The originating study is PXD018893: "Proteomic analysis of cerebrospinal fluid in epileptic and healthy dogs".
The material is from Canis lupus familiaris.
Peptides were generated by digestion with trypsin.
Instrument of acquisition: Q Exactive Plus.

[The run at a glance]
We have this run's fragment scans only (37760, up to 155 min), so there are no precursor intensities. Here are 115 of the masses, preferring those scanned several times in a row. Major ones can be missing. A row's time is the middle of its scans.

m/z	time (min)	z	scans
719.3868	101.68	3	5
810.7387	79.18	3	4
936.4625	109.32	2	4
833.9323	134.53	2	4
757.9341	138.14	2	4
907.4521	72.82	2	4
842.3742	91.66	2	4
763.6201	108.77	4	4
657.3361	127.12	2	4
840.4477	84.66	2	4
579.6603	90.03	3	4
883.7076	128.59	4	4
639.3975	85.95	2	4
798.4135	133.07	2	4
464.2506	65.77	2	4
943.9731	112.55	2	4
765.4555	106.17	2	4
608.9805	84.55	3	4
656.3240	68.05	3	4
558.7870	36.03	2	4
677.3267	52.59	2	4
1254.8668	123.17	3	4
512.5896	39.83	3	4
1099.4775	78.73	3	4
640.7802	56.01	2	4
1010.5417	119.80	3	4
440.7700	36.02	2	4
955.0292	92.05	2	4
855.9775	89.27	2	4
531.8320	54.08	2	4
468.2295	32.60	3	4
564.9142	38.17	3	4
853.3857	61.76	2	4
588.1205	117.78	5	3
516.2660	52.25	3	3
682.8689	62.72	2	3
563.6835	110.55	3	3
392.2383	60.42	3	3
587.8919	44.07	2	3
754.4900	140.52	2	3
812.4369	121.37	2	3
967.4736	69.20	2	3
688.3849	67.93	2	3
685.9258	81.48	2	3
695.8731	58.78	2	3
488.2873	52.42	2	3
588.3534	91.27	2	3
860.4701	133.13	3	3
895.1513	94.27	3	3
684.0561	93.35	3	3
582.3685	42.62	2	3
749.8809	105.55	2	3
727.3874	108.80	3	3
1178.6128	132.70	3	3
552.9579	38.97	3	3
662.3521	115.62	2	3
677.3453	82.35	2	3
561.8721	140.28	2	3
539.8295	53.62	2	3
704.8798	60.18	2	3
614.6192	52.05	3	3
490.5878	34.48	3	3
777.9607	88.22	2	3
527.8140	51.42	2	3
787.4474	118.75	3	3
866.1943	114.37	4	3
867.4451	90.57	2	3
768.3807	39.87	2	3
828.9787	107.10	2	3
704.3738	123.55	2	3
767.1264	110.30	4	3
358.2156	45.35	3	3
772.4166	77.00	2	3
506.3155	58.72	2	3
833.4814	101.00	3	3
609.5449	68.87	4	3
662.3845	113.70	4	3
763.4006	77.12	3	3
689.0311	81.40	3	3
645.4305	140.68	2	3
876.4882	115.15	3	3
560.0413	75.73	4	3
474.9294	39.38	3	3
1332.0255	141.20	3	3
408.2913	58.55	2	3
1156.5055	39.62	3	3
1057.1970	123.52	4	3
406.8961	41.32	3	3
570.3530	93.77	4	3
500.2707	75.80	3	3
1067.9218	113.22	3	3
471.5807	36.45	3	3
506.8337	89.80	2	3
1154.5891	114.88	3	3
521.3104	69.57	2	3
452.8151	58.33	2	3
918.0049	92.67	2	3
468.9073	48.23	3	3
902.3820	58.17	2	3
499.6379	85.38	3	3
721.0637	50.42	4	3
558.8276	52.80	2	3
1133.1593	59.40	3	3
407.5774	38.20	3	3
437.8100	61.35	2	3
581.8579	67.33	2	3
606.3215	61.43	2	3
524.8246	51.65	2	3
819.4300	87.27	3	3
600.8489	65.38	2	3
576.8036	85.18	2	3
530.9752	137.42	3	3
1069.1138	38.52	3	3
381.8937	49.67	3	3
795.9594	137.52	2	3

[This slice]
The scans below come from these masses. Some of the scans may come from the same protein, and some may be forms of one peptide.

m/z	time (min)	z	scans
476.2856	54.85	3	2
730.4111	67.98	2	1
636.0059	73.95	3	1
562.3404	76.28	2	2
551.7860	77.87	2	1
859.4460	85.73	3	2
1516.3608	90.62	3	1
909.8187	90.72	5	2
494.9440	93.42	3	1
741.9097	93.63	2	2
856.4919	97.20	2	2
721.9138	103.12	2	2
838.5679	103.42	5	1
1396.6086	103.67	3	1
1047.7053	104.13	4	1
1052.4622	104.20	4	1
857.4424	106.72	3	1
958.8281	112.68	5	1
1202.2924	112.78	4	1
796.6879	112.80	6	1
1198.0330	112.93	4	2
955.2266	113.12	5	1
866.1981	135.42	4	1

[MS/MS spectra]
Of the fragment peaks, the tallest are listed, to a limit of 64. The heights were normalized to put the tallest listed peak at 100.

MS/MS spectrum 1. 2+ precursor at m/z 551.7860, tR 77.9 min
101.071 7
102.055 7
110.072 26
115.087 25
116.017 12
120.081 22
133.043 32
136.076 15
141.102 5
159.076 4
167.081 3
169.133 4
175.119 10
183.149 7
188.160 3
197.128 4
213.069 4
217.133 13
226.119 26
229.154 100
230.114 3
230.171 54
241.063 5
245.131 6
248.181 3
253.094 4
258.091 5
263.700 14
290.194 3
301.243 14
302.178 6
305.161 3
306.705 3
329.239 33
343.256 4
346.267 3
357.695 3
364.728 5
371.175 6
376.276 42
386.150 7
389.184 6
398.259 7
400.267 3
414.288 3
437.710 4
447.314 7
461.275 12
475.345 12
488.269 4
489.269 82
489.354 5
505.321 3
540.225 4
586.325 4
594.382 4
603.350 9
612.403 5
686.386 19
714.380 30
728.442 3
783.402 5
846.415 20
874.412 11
Peak annotations: 229.154 y2+ +PL; 389.184 y3+ +C(+57.02); 329.239 b1+ +(+229.16)-V; 489.269 b2+ +C(+57.02); 586.325 b3+ +P; 714.380 b4+ +Q; 874.412 b5+ +C(+57.02); 371.175 y3-H2O+; 301.243 a1+; 461.275 a2+; 686.386 a4+; 846.415 a5+; 386.150 C(+57.02)PQ internal; 101.071 immonium Q; 133.043 immonium C(cam); 230.171 cleaved tag
Assignment: (+229.16)-VC(+57.02)PQC(+57.02)PL
Posterior probability: 90%
Next best: none close

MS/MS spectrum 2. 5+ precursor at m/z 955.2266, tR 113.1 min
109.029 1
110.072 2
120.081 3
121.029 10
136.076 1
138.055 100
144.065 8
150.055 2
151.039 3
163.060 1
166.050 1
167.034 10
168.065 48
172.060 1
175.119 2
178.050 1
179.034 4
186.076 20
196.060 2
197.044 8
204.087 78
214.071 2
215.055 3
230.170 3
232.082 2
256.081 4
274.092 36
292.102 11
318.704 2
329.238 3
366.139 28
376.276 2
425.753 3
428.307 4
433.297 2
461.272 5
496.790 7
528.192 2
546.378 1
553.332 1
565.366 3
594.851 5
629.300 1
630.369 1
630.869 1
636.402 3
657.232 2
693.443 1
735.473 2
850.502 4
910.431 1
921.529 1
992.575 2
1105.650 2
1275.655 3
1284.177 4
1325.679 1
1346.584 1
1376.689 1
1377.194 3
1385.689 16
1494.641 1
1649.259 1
Peak annotations: 175.119 y1+ +R; 629.300 y5+; 329.238 b1+ +(+229.16)-V; 428.307 b2+ +V; 565.366 b3+ +H; 636.402 b4+ +A; 318.704 b4++; 735.473 b5+ +V; 850.502 b6+ +D; 425.753 b6++; 921.529 b7+ +A; 461.272 b7++; 992.575 b8+ +A; 496.790 b8++; 1105.650 b9+ +L; 553.332 b9++; 594.851 b10-H2O++; 630.369 b11-H2O++; 138.055 HexNAc fragment oxonium; 144.065 HexNAc fragment oxonium; 168.065 HexNAc-2H2O oxonium; 186.076 HexNAc-H2O oxonium; 204.087 HexNAc oxonium; 274.092 NeuAc-H2O oxonium; 292.102 NeuAc oxonium; 366.139 HexHexNAc oxonium; 528.192 Hex2HexNAc oxonium; 657.232 HexHexNAcNeuAc oxonium; 1284.177 Y0++; 1385.689 Y1++; 110.072 immonium H; 120.081 immonium F; 136.076 immonium Y; 230.170 cleaved tag; 630.869 b11-H2O++ isotope
Assignment: (+229.16)-VVHAVDAALTAFNAQSN(+2204.77)GSYFR
Posterior probability: 90%
Next best: none close

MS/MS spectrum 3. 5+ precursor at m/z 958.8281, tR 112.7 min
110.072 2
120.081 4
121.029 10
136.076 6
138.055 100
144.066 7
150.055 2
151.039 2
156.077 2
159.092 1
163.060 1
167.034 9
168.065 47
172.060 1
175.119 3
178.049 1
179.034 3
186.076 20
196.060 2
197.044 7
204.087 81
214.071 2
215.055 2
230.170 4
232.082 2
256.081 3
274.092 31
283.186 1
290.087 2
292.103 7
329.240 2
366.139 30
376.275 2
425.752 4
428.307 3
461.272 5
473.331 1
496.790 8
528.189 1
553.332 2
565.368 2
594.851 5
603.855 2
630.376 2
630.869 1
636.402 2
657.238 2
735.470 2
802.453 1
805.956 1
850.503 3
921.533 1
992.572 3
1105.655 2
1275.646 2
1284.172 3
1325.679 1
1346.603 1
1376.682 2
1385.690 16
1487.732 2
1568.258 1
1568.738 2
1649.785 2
Peak annotations: 175.119 y1+ +R; 329.240 b1+ +(+229.16)-V; 428.307 b2+ +V; 565.368 b3+ +H; 283.186 b3++; 636.402 b4+ +A; 735.470 b5+ +V; 850.503 b6+ +D; 425.752 b6++; 921.533 b7+ +A; 461.272 b7++; 992.572 b8+ +A; 496.790 b8++; 1105.655 b9+ +L; 553.332 b9++; 603.855 b10++ +T; 594.851 b10-H2O++; 138.055 HexNAc fragment oxonium; 144.066 HexNAc fragment oxonium; 168.065 HexNAc-2H2O oxonium; 186.076 HexNAc-H2O oxonium; 204.087 HexNAc oxonium; 366.139 HexHexNAc oxonium; 528.189 Hex2HexNAc oxonium; 1284.172 Y0++; 1568.258 Y3++; 110.072 immonium H; 120.081 immonium F; 136.076 immonium Y; 230.170 cleaved tag
Assignment: (+229.16)-VVHAVDAALTAFNAQSNGSYFR carrying about 2223 Da of N-glycan of unsettled composition
Posterior probability: 90%
Next best: none close

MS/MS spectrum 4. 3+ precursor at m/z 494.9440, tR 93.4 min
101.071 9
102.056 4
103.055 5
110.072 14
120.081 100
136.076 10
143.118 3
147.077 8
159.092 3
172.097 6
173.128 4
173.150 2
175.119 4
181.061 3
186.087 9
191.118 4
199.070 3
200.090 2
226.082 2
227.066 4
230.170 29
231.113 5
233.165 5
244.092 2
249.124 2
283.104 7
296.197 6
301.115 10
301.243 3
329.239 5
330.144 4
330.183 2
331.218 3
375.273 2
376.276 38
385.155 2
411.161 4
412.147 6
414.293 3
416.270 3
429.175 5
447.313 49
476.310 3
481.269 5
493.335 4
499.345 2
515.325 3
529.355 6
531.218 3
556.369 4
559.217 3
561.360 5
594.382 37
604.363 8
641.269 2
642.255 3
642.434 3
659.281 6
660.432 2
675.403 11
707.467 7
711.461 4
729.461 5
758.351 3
Peak annotations: 376.276 y1+ +K(+229.16); 447.313 y2+ +A; 594.382 y3+ +F; 707.467 y4+ +L; 244.092 b2+ +QD; 301.115 b3+ +G; 429.175 b4+ +Q; 226.082 b2-H2O+; 227.066 b2-NH3+; 283.104 b3-H2O+; 411.161 b4-H2O+; 412.147 b4-NH3+; 559.217 b5-NH3+; 659.281 b6-H2O+; 758.351 b7-H2O+; 101.071 a1+; 186.087 GQ internal; 231.113 FT-H2O internal; 249.124 FT internal; 120.081 immonium F; 230.170 cleaved tag
Assignment: QDGQFTVLFAK(+229.16)
Posterior probability: 99%
Next best: none close

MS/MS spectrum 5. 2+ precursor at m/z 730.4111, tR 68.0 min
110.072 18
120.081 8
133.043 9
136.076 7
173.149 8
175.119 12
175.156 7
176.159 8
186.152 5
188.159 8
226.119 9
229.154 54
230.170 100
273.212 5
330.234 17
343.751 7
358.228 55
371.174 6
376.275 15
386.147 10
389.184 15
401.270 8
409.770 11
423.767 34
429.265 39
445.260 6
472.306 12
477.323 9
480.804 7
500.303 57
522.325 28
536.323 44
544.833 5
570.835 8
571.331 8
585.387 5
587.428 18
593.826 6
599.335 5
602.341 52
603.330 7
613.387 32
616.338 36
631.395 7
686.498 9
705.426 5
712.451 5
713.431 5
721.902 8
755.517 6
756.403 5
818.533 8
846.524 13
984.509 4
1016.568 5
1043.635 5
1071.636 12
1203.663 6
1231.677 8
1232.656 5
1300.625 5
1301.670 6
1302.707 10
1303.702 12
Relative to scan 1, this peptide measures about 357.25 Da heavier. Shared peaks include that scan's y2+ and y3+. Moved by the same mass: that scan's b1+ to 686.498 (b2+ here), b2+ to 846.524 (b3+ here), b4+ to 1071.636 (b5+ here), b5+ to 1231.677 (b6+ here).
Peak annotations: 229.154 y2+ +PL; 389.184 y3+ +C(+57.02); 587.428 b1+ +(+229.16)-K(+229.16); 686.498 b2+ +V; 846.524 b3+ +C(+57.02); 1071.636 b5+ +PQ; 536.323 b5++; 1231.677 b6+ +C(+57.02); 616.338 b6++; 371.174 y3-H2O+; 818.533 a3+; 721.902 precursor-NH3++; 386.147 C(+57.02)PQ internal; 133.043 immonium C(cam); 230.170 cleaved tag
Assignment: (+229.16)-K(+229.16)VC(+57.02)PQC(+57.02)PL
Posterior probability: 95%
Next best: none close

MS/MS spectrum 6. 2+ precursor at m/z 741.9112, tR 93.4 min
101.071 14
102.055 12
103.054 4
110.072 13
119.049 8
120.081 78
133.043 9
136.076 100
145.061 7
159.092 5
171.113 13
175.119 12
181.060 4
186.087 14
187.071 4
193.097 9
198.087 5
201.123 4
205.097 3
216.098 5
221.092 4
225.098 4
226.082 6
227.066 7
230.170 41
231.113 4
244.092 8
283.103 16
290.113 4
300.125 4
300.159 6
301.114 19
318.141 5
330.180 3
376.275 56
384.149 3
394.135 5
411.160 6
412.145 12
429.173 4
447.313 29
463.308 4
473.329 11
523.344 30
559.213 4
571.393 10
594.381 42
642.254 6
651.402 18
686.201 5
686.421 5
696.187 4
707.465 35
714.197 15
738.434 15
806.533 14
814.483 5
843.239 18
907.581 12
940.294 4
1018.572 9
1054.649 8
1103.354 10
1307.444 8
Same neutral mass as scan 4, at another charge and at about the same time. The peaks in common include that scan's b2+, b3+, b4+, y1+, y2+, y3+ and y4+.
Peak annotations: 376.275 y1+ +K(+229.16); 447.313 y2+ +A; 594.381 y3+ +F; 707.465 y4+ +L; 806.533 y5+ +V; 907.581 y6+ +T; 1054.649 y7+ +F; 244.092 b2+ +QD; 301.114 b3+ +G; 429.173 b4+ +Q; 226.082 b2-H2O+; 227.066 b2-NH3+; 283.103 b3-H2O+; 411.160 b4-H2O+; 412.145 b4-NH3+; 559.213 b5-NH3+; 101.071 a1+; 216.098 a2+; 186.087 GQ internal; 201.123 TV internal; 120.081 immonium F; 230.170 cleaved tag
Assignment: QDGQFTVLFAK(+229.16)
Posterior probability: 99%
Next best: none close

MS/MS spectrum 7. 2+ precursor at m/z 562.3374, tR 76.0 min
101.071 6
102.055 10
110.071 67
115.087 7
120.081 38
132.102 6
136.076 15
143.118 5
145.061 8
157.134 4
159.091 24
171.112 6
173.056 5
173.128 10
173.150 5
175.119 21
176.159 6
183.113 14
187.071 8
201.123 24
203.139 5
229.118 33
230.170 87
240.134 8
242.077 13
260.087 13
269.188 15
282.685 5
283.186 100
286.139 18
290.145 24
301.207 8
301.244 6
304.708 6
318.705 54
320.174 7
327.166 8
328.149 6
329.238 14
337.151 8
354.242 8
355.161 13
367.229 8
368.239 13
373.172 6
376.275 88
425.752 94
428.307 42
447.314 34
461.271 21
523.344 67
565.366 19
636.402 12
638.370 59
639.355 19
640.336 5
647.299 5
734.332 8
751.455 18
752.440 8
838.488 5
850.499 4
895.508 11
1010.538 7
Peak annotations: 132.102 y1+ +L; 203.139 y2+ +A; 329.238 b1+ +(+229.16)-V; 428.307 b2+ +V; 565.366 b3+ +H; 636.402 b4+ +A; 318.705 b4++; 368.239 b5++ +V; 850.499 b6+ +D; 425.752 b6++; 461.271 b7++ +A; 301.244 a1+; 286.139 AVD internal; 110.071 immonium H; 230.170 cleaved tag
Assignment: (+229.16)-VVHAVDAAL
Posterior probability: 99%
Next best: none close

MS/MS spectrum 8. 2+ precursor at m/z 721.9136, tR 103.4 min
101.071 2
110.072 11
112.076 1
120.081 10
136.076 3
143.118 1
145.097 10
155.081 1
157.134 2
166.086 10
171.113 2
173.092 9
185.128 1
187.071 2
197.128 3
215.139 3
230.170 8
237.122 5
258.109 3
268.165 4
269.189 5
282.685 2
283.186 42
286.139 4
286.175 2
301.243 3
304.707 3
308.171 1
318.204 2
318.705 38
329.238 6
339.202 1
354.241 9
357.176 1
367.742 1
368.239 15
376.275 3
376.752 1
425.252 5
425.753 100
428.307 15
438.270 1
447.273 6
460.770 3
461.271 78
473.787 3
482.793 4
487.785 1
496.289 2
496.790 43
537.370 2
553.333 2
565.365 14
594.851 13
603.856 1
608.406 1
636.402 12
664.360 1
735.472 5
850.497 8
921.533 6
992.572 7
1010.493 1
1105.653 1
Against scan 7, the neutral mass is about 319.15 Da heavier. Recurring here: that scan's b1+, b2+, b3+, b4+, b6+, b6++ and b7++.
Peak annotations: 166.086 y1+ +F; 237.122 y2+ +A; 329.238 b1+ +(+229.16)-V; 428.307 b2+ +V; 565.365 b3+ +H; 636.402 b4+ +A; 735.472 b5+ +V; 850.497 b6+ +D; 425.753 b6++; 921.533 b7+ +A; 461.271 b7++; 992.572 b8+ +A; 496.790 b8++; 1105.653 b9+ +L; 553.333 b9++; 603.856 b10++ +T; 487.785 b8-H2O++; 594.851 b10-H2O++; 301.243 a1+; 537.370 a3+; 608.406 a4+; 143.118 AV-CO internal; 145.097 TA-CO internal; 155.081 TA-H2O internal; 157.134 AL-CO internal; 171.113 AV internal; 173.092 TA internal; 185.128 AL internal; 187.071 DA internal; 197.128 LT-H2O internal; 215.139 LT internal; 258.109 DAA internal; 268.165 ALT-H2O internal; 286.139 AVD internal; 286.175 ALT internal; 308.171 VHA internal; 357.176 AVDA internal; 110.072 immonium H; 120.081 immonium F; 230.170 cleaved tag
Assignment: (+229.16)-VVHAVDAALTAF
Posterior probability: 99%
Next best: none close

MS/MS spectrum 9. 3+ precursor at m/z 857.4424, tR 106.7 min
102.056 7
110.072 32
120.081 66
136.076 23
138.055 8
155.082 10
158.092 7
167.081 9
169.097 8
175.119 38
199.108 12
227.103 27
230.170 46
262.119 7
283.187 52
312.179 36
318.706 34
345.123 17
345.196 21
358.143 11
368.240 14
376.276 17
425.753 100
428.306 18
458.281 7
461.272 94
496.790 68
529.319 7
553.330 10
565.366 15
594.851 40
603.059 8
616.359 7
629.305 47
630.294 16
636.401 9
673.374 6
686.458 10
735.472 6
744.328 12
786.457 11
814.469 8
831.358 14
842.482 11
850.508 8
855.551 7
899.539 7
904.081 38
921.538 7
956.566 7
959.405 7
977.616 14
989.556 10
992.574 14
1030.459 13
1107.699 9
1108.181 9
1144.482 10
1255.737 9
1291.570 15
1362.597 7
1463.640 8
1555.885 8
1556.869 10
Peak annotations: 175.119 y1+ +R; 629.305 y5+; 744.328 y6+ +N(+0.98); 831.358 y7+ +S; 1030.459 y9+ +AQ; 1291.570 y11+ +FN; 1362.597 y12+ +A; 428.306 b2+ +(+229.16)-VV; 565.366 b3+ +H; 283.187 b3++; 636.401 b4+ +A; 318.706 b4++; 735.472 b5+ +V; 368.240 b5++; 425.753 b6++ +D; 921.538 b7+ +A; 461.272 b7++; 992.574 b8+ +A; 496.790 b8++; 553.330 b9++ +L; 158.092 y1-NH3+; 594.851 b10-H2O++; 262.119 FN internal; 110.072 immonium H; 120.081 immonium F; 136.076 immonium Y; 230.170 cleaved tag
Assignment: (+229.16)-VVHAVDAALTAFNAQSN(+0.98)GSYFR as its M+2 isotope
Posterior probability: 90%
Next best: none close

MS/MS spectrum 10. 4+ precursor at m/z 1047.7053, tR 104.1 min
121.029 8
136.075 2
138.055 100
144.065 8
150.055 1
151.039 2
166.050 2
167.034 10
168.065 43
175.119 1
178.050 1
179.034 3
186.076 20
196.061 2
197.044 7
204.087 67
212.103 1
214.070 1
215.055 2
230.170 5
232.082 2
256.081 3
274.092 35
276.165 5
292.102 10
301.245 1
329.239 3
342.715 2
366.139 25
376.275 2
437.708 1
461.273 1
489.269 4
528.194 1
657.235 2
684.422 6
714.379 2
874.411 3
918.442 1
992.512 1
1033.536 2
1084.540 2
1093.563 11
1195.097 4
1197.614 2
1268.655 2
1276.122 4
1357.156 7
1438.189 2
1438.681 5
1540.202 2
Peak annotations: 175.119 y1+ +R; 276.165 y2+ +T; 329.239 b1+ +(+229.16)-V; 489.269 b2+ +C(+57.02); 714.379 b4+ +PQ; 874.411 b5+ +C(+57.02); 1084.540 b7+ +PL; 1197.614 b8+ +L; 1268.655 b9+ +A; 301.245 a1+; 461.273 a2+; 138.055 HexNAc fragment oxonium; 144.065 HexNAc fragment oxonium; 168.065 HexNAc-2H2O oxonium; 186.076 HexNAc-H2O oxonium; 204.087 HexNAc oxonium; 274.092 NeuAc-H2O oxonium; 292.102 NeuAc oxonium; 366.139 HexHexNAc oxonium; 528.194 Hex2HexNAc oxonium; 657.235 HexHexNAcNeuAc oxonium; 1093.563 Y1++; 1195.097 Y2++; 1276.122 Y3++; 1357.156 Y4++; 1438.189 Y5++; 230.170 cleaved tag; 1438.681 Y5++ isotope
Assignment: (+229.16)-VC(+57.02)PQC(+57.02)PLLAPLN(+2204.77)DTR
Posterior probability: 90%
Next best: none close

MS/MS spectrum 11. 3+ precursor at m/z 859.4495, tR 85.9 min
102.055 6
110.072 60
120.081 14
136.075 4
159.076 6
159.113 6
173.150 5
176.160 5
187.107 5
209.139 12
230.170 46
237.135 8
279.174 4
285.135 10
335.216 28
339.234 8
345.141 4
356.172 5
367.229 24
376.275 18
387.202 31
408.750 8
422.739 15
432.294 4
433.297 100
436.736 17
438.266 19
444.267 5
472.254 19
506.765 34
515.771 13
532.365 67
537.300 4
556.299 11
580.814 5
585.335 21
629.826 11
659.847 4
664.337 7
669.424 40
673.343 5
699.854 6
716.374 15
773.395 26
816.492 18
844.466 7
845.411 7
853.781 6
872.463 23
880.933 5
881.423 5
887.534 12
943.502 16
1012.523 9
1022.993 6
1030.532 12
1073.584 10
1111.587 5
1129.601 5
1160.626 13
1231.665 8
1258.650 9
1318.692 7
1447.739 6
Peak annotations: 376.275 y1+ +K(+229.16); 433.297 y2+ +G; 532.365 y3+ +V; 669.424 y4+ +H; 335.216 y4++; 816.492 y5+ +F; 408.750 y5++; 887.534 y6+ +A; 444.267 y6++; 1073.584 y8+ +GE; 537.300 y8++; 1160.626 y9+ +S; 580.814 y9++; 1231.665 y10+ +A; 1318.692 y11+ +S; 659.847 y11++; 1447.739 y12+ +E; 367.229 b1+ +(+229.16)-H; 438.266 b2+ +A; 585.335 b3+ +F; 716.374 b4+ +M; 773.395 b5+ +G; 387.202 b5++; 872.463 b6+ +V; 436.736 b6++; 943.502 b7+ +A; 472.254 b7++; 1030.532 b8+ +S; 515.771 b8++; 1129.601 b9+ +V; 1258.650 b10+ +E; 629.826 b10++; 673.343 b11++ +S; 845.411 b15++; 880.933 b16++ +A; 1022.993 b18++ +FH; 1012.523 b8-H2O+; 506.765 b8-H2O++; 1111.587 b9-H2O+; 556.299 b9-H2O++; 664.337 b11-H2O++; 699.854 b12-H2O++; 339.234 a1+; 844.466 a6+; 853.781 precursor-NH3+++; 159.076 AS internal; 159.113 SV-CO internal; 187.107 SV internal; 209.139 HV-CO internal; 237.135 HV internal; 285.135 FH internal; 345.141 ASGE internal; 356.172 AFH internal; 102.055 immonium E; 110.072 immonium H; 120.081 immonium F; 230.170 cleaved tag
Assignment: (+229.16)-HAFMGVASVESASGEAFHVGK(+229.16)
Posterior probability: 99%
Next best: none close

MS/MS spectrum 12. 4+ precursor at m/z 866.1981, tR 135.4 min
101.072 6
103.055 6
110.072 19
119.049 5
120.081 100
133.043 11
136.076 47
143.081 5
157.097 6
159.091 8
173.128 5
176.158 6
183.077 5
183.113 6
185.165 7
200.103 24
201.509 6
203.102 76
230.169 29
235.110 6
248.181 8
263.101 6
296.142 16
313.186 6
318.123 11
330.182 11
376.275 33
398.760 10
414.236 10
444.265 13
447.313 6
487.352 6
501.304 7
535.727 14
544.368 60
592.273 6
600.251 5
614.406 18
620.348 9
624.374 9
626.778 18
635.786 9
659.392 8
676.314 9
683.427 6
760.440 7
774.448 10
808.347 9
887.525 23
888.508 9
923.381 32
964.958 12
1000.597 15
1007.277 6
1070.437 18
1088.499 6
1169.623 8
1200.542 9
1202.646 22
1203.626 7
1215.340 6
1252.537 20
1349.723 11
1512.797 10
Peak annotations: 376.275 y1+ +K(+229.16); 447.313 y2+ +A; 544.368 y3+ +P; 659.392 y4+ +D; 760.440 y5+ +T; 200.103 b2+ +AQ; 313.186 b3+ +L; 414.236 b4+ +T; 624.374 b6+ +PL; 1169.623 b11+; 183.077 b2-NH3+; 101.072 immonium Q; 120.081 immonium F; 133.043 immonium C(cam); 136.076 immonium Y; 230.169 cleaved tag
Assignment: AQLTPLPPSTYVEFAVAATDC(+57.02)VAAEVTDPAK(+229.16)
Posterior probability: 90%
Next best: none close

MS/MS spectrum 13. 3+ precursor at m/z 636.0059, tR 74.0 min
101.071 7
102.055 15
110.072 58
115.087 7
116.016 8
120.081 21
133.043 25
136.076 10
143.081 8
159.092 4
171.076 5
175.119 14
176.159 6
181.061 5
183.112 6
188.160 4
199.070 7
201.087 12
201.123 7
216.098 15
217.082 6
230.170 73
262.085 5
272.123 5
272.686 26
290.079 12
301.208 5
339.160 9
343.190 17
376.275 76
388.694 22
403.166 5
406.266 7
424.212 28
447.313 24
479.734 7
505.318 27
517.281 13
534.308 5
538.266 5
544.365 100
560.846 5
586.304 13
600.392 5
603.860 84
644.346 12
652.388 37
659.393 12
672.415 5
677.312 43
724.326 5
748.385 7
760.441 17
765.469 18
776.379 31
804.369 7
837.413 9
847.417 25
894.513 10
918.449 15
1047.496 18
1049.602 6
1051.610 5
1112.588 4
Compared with scan 12, this peptide measures about 1555.77 Da lighter. Recurring here: scan 12's y1+, y2+, y3+, y4+ and y5+.
Peak annotations: 376.275 y1+ +K(+229.16); 447.313 y2+ +A; 544.365 y3+ +P; 272.686 y3++; 659.393 y4+ +D; 760.441 y5+ +T; 301.208 b1+ +(+229.16)-A; 517.281 b3+ +TD; 677.312 b4+ +C(+57.02); 776.379 b5+ +V; 847.417 b6+ +A; 918.449 b7+ +A; 1047.496 b8+ +E; 748.385 a5+; 272.123 AAE internal; 102.055 immonium E; 133.043 immonium C(cam); 230.170 cleaved tag
Assignment: (+229.16)-ATDC(+57.02)VAAEVTDPAK(+229.16)
Posterior probability: 99%
Next best: none close

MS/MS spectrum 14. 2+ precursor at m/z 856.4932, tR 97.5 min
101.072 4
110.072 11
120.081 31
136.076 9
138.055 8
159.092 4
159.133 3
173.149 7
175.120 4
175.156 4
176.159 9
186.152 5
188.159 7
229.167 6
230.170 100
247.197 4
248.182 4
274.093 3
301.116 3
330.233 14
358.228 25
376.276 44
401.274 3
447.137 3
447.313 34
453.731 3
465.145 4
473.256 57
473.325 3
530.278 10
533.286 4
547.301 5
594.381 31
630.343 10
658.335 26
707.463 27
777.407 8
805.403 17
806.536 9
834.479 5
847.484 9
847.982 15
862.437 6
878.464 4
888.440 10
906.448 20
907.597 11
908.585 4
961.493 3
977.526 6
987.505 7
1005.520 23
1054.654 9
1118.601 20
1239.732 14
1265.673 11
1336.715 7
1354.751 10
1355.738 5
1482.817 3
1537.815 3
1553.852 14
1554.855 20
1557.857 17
Relative to scan 4, this peptide measures about 229.16 Da heavier. Shared peaks include scan 4's y1+, y2+, y3+ and y4+. Shifted by that mass: scan 4's b2+ to 473.256, b3+ to 530.278, b4+ to 658.335.
Peak annotations: 376.276 y1+ +K(+229.16); 447.313 y2+ +A; 594.381 y3+ +F; 707.463 y4+ +L; 806.536 y5+ +V; 1054.654 y7+ +FT; 1239.732 y9+ +GQ; 1354.751 y10+ +D; 358.228 b1+ +(+229.16)-Q; 473.256 b2+ +D; 530.278 b3+ +G; 658.335 b4+ +Q; 805.403 b5+ +F; 906.448 b6+ +T; 1005.520 b7+ +V; 1118.601 b8+ +L; 1265.673 b9+ +F; 1336.715 b10+ +A; 888.440 b6-H2O+; 987.505 b7-H2O+; 330.233 a1+; 630.343 a4+; 777.407 a5+; 977.526 a7+; 847.484 precursor-H2O++; 847.982 precursor-NH3++; 301.116 DGQ internal; 101.072 immonium Q; 120.081 immonium F; 230.170 cleaved tag
Assignment: (+229.16)-QDGQFTVLFAK(+229.16)
Posterior probability: 99%
Next best: none close

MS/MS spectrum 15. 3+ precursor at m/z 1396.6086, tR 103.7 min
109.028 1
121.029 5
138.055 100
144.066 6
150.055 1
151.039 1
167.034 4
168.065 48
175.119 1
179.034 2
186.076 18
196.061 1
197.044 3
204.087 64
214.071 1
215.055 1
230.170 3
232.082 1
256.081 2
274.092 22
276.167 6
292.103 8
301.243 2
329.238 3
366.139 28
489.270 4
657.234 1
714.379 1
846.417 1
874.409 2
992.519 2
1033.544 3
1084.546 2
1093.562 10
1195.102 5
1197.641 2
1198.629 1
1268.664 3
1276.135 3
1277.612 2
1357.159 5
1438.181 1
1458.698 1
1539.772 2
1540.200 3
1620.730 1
Peak annotations: 175.119 y1+ +R; 276.167 y2+ +T; 329.238 b1+ +(+229.16)-V; 489.270 b2+ +C(+57.02); 714.379 b4+ +PQ; 874.409 b5+ +C(+57.02); 1084.546 b7+ +PL; 1197.641 b8+ +L; 1268.664 b9+ +A; 301.243 a1+; 846.417 a5+; 138.055 HexNAc fragment oxonium; 144.066 HexNAc fragment oxonium; 168.065 HexNAc-2H2O oxonium; 186.076 HexNAc-H2O oxonium; 204.087 HexNAc oxonium; 274.092 NeuAc-H2O oxonium; 292.103 NeuAc oxonium; 366.139 HexHexNAc oxonium; 657.234 HexHexNAcNeuAc oxonium; 1093.562 Y1++; 1195.102 Y2++; 1276.135 Y3++; 1357.159 Y4++; 1438.181 Y5++; 230.170 cleaved tag
Assignment: (+229.16)-VC(+57.02)PQC(+57.02)PLLAPLN(+2204.77)DTR
Posterior probability: 90%
Next best: none close

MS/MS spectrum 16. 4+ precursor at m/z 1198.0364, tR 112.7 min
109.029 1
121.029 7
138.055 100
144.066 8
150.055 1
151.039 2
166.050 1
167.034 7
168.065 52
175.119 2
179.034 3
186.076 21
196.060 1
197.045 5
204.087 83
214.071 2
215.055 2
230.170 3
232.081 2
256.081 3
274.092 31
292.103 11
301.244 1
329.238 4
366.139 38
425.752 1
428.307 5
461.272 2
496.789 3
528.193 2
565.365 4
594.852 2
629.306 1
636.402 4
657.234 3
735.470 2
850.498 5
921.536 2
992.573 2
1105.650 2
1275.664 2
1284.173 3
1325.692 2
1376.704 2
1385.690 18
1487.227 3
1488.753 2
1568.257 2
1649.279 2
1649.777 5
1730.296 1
Peak annotations: 175.119 y1+ +R; 629.306 y5+; 329.238 b1+ +(+229.16)-V; 428.307 b2+ +V; 565.365 b3+ +H; 636.402 b4+ +A; 735.470 b5+ +V; 850.498 b6+ +D; 425.752 b6++; 921.536 b7+ +A; 461.272 b7++; 992.573 b8+ +A; 496.789 b8++; 1105.650 b9+ +L; 594.852 b10-H2O++; 301.244 a1+; 138.055 HexNAc fragment oxonium; 144.066 HexNAc fragment oxonium; 168.065 HexNAc-2H2O oxonium; 186.076 HexNAc-H2O oxonium; 204.087 HexNAc oxonium; 274.092 NeuAc-H2O oxonium; 292.103 NeuAc oxonium; 366.139 HexHexNAc oxonium; 528.193 Hex2HexNAc oxonium; 657.234 HexHexNAcNeuAc oxonium; 1284.173 Y0++; 1568.257 Y3++; 230.170 cleaved tag
Assignment: (+229.16)-VVHAVDAALTAFNAQSNGSYFR plus an N-glycan near 2222 Da; its composition is open
Posterior probability: 90%
Next best: none close

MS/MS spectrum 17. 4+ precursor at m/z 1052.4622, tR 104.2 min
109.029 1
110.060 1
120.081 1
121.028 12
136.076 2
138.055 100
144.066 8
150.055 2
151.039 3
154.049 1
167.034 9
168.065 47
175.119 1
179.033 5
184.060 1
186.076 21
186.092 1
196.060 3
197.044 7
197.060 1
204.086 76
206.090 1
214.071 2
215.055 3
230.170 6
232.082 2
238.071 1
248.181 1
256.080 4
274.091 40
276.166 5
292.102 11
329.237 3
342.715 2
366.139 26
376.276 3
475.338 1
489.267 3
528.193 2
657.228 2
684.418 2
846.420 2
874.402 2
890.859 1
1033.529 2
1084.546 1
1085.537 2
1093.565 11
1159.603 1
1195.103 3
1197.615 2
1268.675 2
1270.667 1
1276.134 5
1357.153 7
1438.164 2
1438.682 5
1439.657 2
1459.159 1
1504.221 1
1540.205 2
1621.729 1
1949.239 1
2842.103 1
Peak annotations: 175.119 y1+ +R; 276.166 y2+ +T; 329.237 b1+ +(+229.16)-V; 489.267 b2+ +C(+57.02); 874.402 b5+ +PQC(+57.02); 1084.546 b7+ +PL; 1197.615 b8+ +L; 1268.675 b9+ +A; 138.055 HexNAc fragment oxonium; 144.066 HexNAc fragment oxonium; 168.065 HexNAc-2H2O oxonium; 186.076 HexNAc-H2O oxonium; 204.086 HexNAc oxonium; 366.139 HexHexNAc oxonium; 528.193 Hex2HexNAc oxonium; 1093.565 Y1++; 1195.103 Y2++; 1276.134 Y3++; 1357.153 Y4++; 1438.164 Y5++; 230.170 cleaved tag
Assignment: (+229.16)-VC(+57.02)PQC(+57.02)PLLAPLNDTR with an N-glycan of about 2223 Da, composition not settled, taking the precursor as the M+1 isotope peak
Posterior probability: 90%
Next best: none close

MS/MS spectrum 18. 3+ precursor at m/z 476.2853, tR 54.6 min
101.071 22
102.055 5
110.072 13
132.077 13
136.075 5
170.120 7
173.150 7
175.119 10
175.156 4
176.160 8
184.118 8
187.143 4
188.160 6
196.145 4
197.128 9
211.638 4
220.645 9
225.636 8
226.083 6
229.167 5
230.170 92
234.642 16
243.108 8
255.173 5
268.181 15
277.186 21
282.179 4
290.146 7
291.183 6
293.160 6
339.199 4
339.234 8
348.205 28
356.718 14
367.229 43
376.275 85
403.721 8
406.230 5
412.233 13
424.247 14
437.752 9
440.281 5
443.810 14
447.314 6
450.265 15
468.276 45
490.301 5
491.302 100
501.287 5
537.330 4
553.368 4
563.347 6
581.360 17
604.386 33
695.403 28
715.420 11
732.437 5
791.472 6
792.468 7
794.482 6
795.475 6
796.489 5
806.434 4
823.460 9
Peak annotations: 376.275 y1+ +K(+229.16); 491.302 y2+ +D; 604.386 y3+ +I; 732.437 y4+ +Q; 367.229 b1+ +(+229.16)-H; 184.118 b1++; 468.276 b2+ +T; 234.642 b2++; 581.360 b3+ +L; 291.183 b3++; 695.403 b4+ +N; 348.205 b4++; 823.460 b5+ +Q; 412.233 b5++; 715.420 y4-NH3+; 450.265 b2-H2O+; 225.636 b2-H2O++; 563.347 b3-H2O+; 282.179 b3-H2O++; 339.199 b4-H2O++; 806.434 b5-NH3+; 403.721 b5-NH3++; 339.234 a1+; 440.281 a2+; 553.368 a3+; 243.108 NQ internal; 101.071 immonium Q; 110.072 immonium H; 230.170 cleaved tag
Assignment: (+229.16)-HTLNQIDK(+229.16)
Posterior probability: 99%
Next best: none close

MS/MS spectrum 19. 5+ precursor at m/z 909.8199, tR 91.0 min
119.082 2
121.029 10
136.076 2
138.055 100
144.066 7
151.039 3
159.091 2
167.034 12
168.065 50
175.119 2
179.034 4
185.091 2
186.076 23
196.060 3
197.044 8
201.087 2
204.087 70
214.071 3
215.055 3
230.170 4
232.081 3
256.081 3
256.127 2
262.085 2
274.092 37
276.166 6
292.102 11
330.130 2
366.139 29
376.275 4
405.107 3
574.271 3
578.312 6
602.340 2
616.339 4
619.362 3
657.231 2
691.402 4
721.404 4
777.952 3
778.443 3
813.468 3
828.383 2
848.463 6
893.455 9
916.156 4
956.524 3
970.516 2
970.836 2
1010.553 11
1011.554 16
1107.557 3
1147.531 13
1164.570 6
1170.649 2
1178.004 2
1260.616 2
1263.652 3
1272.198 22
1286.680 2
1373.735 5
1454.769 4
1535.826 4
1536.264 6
Peak annotations: 175.119 y1+ +R; 276.166 y2+ +T; 616.339 b6++; 721.404 b8++ +PL; 777.952 b9++ +L; 813.468 b10++ +A; 138.055 HexNAc fragment oxonium; 144.066 HexNAc fragment oxonium; 168.065 HexNAc-2H2O oxonium; 186.076 HexNAc-H2O oxonium; 204.087 HexNAc oxonium; 274.092 NeuAc-H2O oxonium; 292.102 NeuAc oxonium; 366.139 HexHexNAc oxonium; 657.231 HexHexNAcNeuAc oxonium; 848.463 Y1+++; 916.156 Y2+++; 1170.649 Y0++; 1272.198 Y1++; 1373.735 Y2++; 1454.769 Y3++; 230.170 cleaved tag
Assignment: (+229.16)-K(+229.16)VC(+57.02)PQC(+57.02)PLLAPLN(+2204.77)DTR
Posterior probability: 90%
Next best: none close

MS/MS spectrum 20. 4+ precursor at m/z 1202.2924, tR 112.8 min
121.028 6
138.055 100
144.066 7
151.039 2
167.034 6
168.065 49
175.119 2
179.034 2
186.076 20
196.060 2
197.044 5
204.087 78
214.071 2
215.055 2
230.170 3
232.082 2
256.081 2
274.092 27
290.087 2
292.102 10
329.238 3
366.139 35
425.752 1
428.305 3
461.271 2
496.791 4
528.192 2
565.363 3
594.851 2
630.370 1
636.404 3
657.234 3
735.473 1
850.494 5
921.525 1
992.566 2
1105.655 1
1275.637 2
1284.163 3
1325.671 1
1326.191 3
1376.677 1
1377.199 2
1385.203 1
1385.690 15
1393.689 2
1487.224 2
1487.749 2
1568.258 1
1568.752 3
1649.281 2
Peak annotations: 175.119 y1+ +R; 329.238 b1+ +(+229.16)-V; 428.305 b2+ +V; 565.363 b3+ +H; 636.404 b4+ +A; 735.473 b5+ +V; 850.494 b6+ +D; 425.752 b6++; 921.525 b7+ +A; 461.271 b7++; 992.566 b8+ +A; 496.791 b8++; 1105.655 b9+ +L; 594.851 b10-H2O++; 630.370 b11-H2O++; 138.055 HexNAc fragment oxonium; 144.066 HexNAc fragment oxonium; 168.065 HexNAc-2H2O oxonium; 186.076 HexNAc-H2O oxonium; 204.087 HexNAc oxonium; 366.139 HexHexNAc oxonium; 528.192 Hex2HexNAc oxonium; 1284.163 Y0++; 1385.690 Y1++; 1487.224 Y2++; 1568.258 Y3++; 1649.281 Y4++; 230.170 cleaved tag; 1568.752 Y3++ isotope
Assignment: (+229.16)-VVHAVDAALTAFNAQSNGSYFR carrying about 2239 Da of N-glycan of unsettled composition
Posterior probability: 90%
Next best: none close

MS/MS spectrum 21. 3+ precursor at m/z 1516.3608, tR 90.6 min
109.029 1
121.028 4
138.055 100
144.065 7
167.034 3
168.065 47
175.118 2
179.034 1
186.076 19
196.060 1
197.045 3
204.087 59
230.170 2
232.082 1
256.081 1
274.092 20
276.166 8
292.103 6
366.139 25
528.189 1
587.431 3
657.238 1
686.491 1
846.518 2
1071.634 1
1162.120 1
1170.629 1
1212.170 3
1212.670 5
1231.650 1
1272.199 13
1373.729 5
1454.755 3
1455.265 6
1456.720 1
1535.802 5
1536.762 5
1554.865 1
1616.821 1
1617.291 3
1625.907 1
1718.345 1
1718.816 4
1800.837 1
Peak annotations: 175.118 y1+ +R; 276.166 y2+ +T; 587.431 b1+ +(+229.16)-K(+229.16); 686.491 b2+ +V; 846.518 b3+ +C(+57.02); 1071.634 b5+ +PQ; 1231.650 b6+ +C(+57.02); 1554.865 b9+ +PLL; 1625.907 b10+ +A; 138.055 HexNAc fragment oxonium; 144.065 HexNAc fragment oxonium; 168.065 HexNAc-2H2O oxonium; 186.076 HexNAc-H2O oxonium; 204.087 HexNAc oxonium; 274.092 NeuAc-H2O oxonium; 292.103 NeuAc oxonium; 366.139 HexHexNAc oxonium; 528.189 Hex2HexNAc oxonium; 657.238 HexHexNAcNeuAc oxonium; 1170.629 Y0++; 1272.199 Y1++; 1373.729 Y2++; 1454.755 Y3++; 1535.802 Y4++; 1616.821 Y5++; 230.170 cleaved tag; 1455.265 Y3++ isotope
Assignment: (+229.16)-K(+229.16)VC(+57.02)PQC(+57.02)PLLAPLN(+2204.77)DTR as its M+2 isotope
Posterior probability: 90%
Next best: none close

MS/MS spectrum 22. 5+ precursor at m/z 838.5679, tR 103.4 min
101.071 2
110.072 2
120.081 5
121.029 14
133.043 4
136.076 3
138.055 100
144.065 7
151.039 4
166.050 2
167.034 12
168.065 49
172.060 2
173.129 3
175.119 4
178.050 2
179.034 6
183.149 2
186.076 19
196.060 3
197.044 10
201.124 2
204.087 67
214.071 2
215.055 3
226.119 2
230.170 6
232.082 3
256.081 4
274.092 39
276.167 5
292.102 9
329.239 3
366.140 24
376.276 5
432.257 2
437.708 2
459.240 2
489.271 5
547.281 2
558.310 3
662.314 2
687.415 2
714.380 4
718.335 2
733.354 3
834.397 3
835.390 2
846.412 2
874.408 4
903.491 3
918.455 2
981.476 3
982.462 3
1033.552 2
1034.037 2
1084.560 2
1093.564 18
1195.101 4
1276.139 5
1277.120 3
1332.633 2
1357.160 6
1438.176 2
Peak annotations: 175.119 y1+ +R; 276.167 y2+ +T; 329.239 b1+ +(+229.16)-V; 489.271 b2+ +C(+57.02); 714.380 b4+ +PQ; 874.408 b5+ +C(+57.02); 1084.560 b7+ +PL; 846.412 a5+; 138.055 HexNAc fragment oxonium; 144.065 HexNAc fragment oxonium; 168.065 HexNAc-2H2O oxonium; 186.076 HexNAc-H2O oxonium; 204.087 HexNAc oxonium; 274.092 NeuAc-H2O oxonium; 292.102 NeuAc oxonium; 366.140 HexHexNAc oxonium; 547.281 Y1++++; 1093.564 Y1++; 1195.101 Y2++; 1276.139 Y3++; 1357.160 Y4++; 1438.176 Y5++; 226.119 PQ internal; 101.071 immonium Q; 133.043 immonium C(cam); 230.170 cleaved tag
Assignment: (+229.16)-VC(+57.02)PQC(+57.02)PLLAPLN(+2204.77)DTR as its M+1 isotope
Posterior probability: 90%
Next best: none close

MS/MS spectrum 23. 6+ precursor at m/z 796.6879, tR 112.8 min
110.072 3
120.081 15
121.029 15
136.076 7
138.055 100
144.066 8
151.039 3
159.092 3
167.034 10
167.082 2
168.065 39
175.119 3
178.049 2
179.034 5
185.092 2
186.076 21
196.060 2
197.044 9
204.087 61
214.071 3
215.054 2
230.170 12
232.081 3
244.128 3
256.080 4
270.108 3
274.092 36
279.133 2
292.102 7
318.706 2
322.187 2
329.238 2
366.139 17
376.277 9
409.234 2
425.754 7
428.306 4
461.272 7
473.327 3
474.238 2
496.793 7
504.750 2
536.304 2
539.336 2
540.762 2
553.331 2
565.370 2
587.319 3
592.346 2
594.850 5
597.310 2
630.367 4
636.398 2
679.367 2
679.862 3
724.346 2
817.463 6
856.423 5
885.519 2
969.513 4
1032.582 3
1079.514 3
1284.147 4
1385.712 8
Peak annotations: -
Assignment: no confident match

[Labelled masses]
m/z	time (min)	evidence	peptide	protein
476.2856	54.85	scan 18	(+229.16)-HTLNQIDK(+229.16)	AHSG
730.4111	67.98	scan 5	(+229.16)-K(+229.16)VC(+57.02)PQC(+57.02)PL	AHSG
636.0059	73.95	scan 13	(+229.16)-ATDC(+57.02)VAAEVTDPAK(+229.16)	AHSG
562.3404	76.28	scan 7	(+229.16)-VVHAVDAAL	AHSG
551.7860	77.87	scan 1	(+229.16)-VC(+57.02)PQC(+57.02)PL	AHSG
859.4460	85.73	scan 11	(+229.16)-HAFMGVASVESASGEAFHVGK(+229.16)	AHSG
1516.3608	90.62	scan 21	(+229.16)-K(+229.16)VC(+57.02)PQC(+57.02)PLLAPLN(+2204.77)DTR as its M+2 isotope	AHSG
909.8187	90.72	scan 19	(+229.16)-K(+229.16)VC(+57.02)PQC(+57.02)PLLAPLN(+2204.77)DTR	AHSG
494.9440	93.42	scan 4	QDGQFTVLFAK(+229.16)	AHSG
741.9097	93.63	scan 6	QDGQFTVLFAK(+229.16)	AHSG
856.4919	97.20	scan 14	(+229.16)-QDGQFTVLFAK(+229.16)	AHSG
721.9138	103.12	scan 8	(+229.16)-VVHAVDAALTAF	AHSG
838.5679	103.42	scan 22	(+229.16)-VC(+57.02)PQC(+57.02)PLLAPLN(+2204.77)DTR as its M+1 isotope	AHSG
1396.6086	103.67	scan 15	(+229.16)-VC(+57.02)PQC(+57.02)PLLAPLN(+2204.77)DTR	AHSG
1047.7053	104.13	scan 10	(+229.16)-VC(+57.02)PQC(+57.02)PLLAPLN(+2204.77)DTR	AHSG
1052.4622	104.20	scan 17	(+229.16)-VC(+57.02)PQC(+57.02)PLLAPLNDTR, glycosylated (about 2223 Da of glycan, composition uncertain), taking the precursor as the M+1 isotope peak	AHSG
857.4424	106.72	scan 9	(+229.16)-VVHAVDAALTAFNAQSN(+0.98)GSYFR as its M+2 isotope	AHSG
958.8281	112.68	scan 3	(+229.16)-VVHAVDAALTAFNAQSNGSYFR plus an N-glycan near 2223 Da; its composition is open	AHSG
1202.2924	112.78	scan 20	(+229.16)-VVHAVDAALTAFNAQSNGSYFR, glycosylated (about 2239 Da of glycan, composition uncertain)	AHSG
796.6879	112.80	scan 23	unassigned	-
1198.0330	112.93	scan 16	(+229.16)-VVHAVDAALTAFNAQSNGSYFR with an N-glycan of about 2222 Da, composition not settled	AHSG
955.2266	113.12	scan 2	(+229.16)-VVHAVDAALTAFNAQSN(+2204.77)GSYFR	AHSG
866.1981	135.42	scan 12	AQLTPLPPSTYVEFAVAATDC(+57.02)VAAEVTDPAK(+229.16)	AHSG

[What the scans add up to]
- Scans 1, 2, 3, 4, 5, 6, 7, 8, 9, 10, 11, 12, 13, 14, 15, 16, 17, 18, 19, 20, 21 and 22: 12 peptides of Alpha-2-HS-glycoprotein (AHSG, A0A8C0P2U0). These scans cover residues 58-65, 121-131, 144-181, 188-218 and 316-336 of its 365 residues.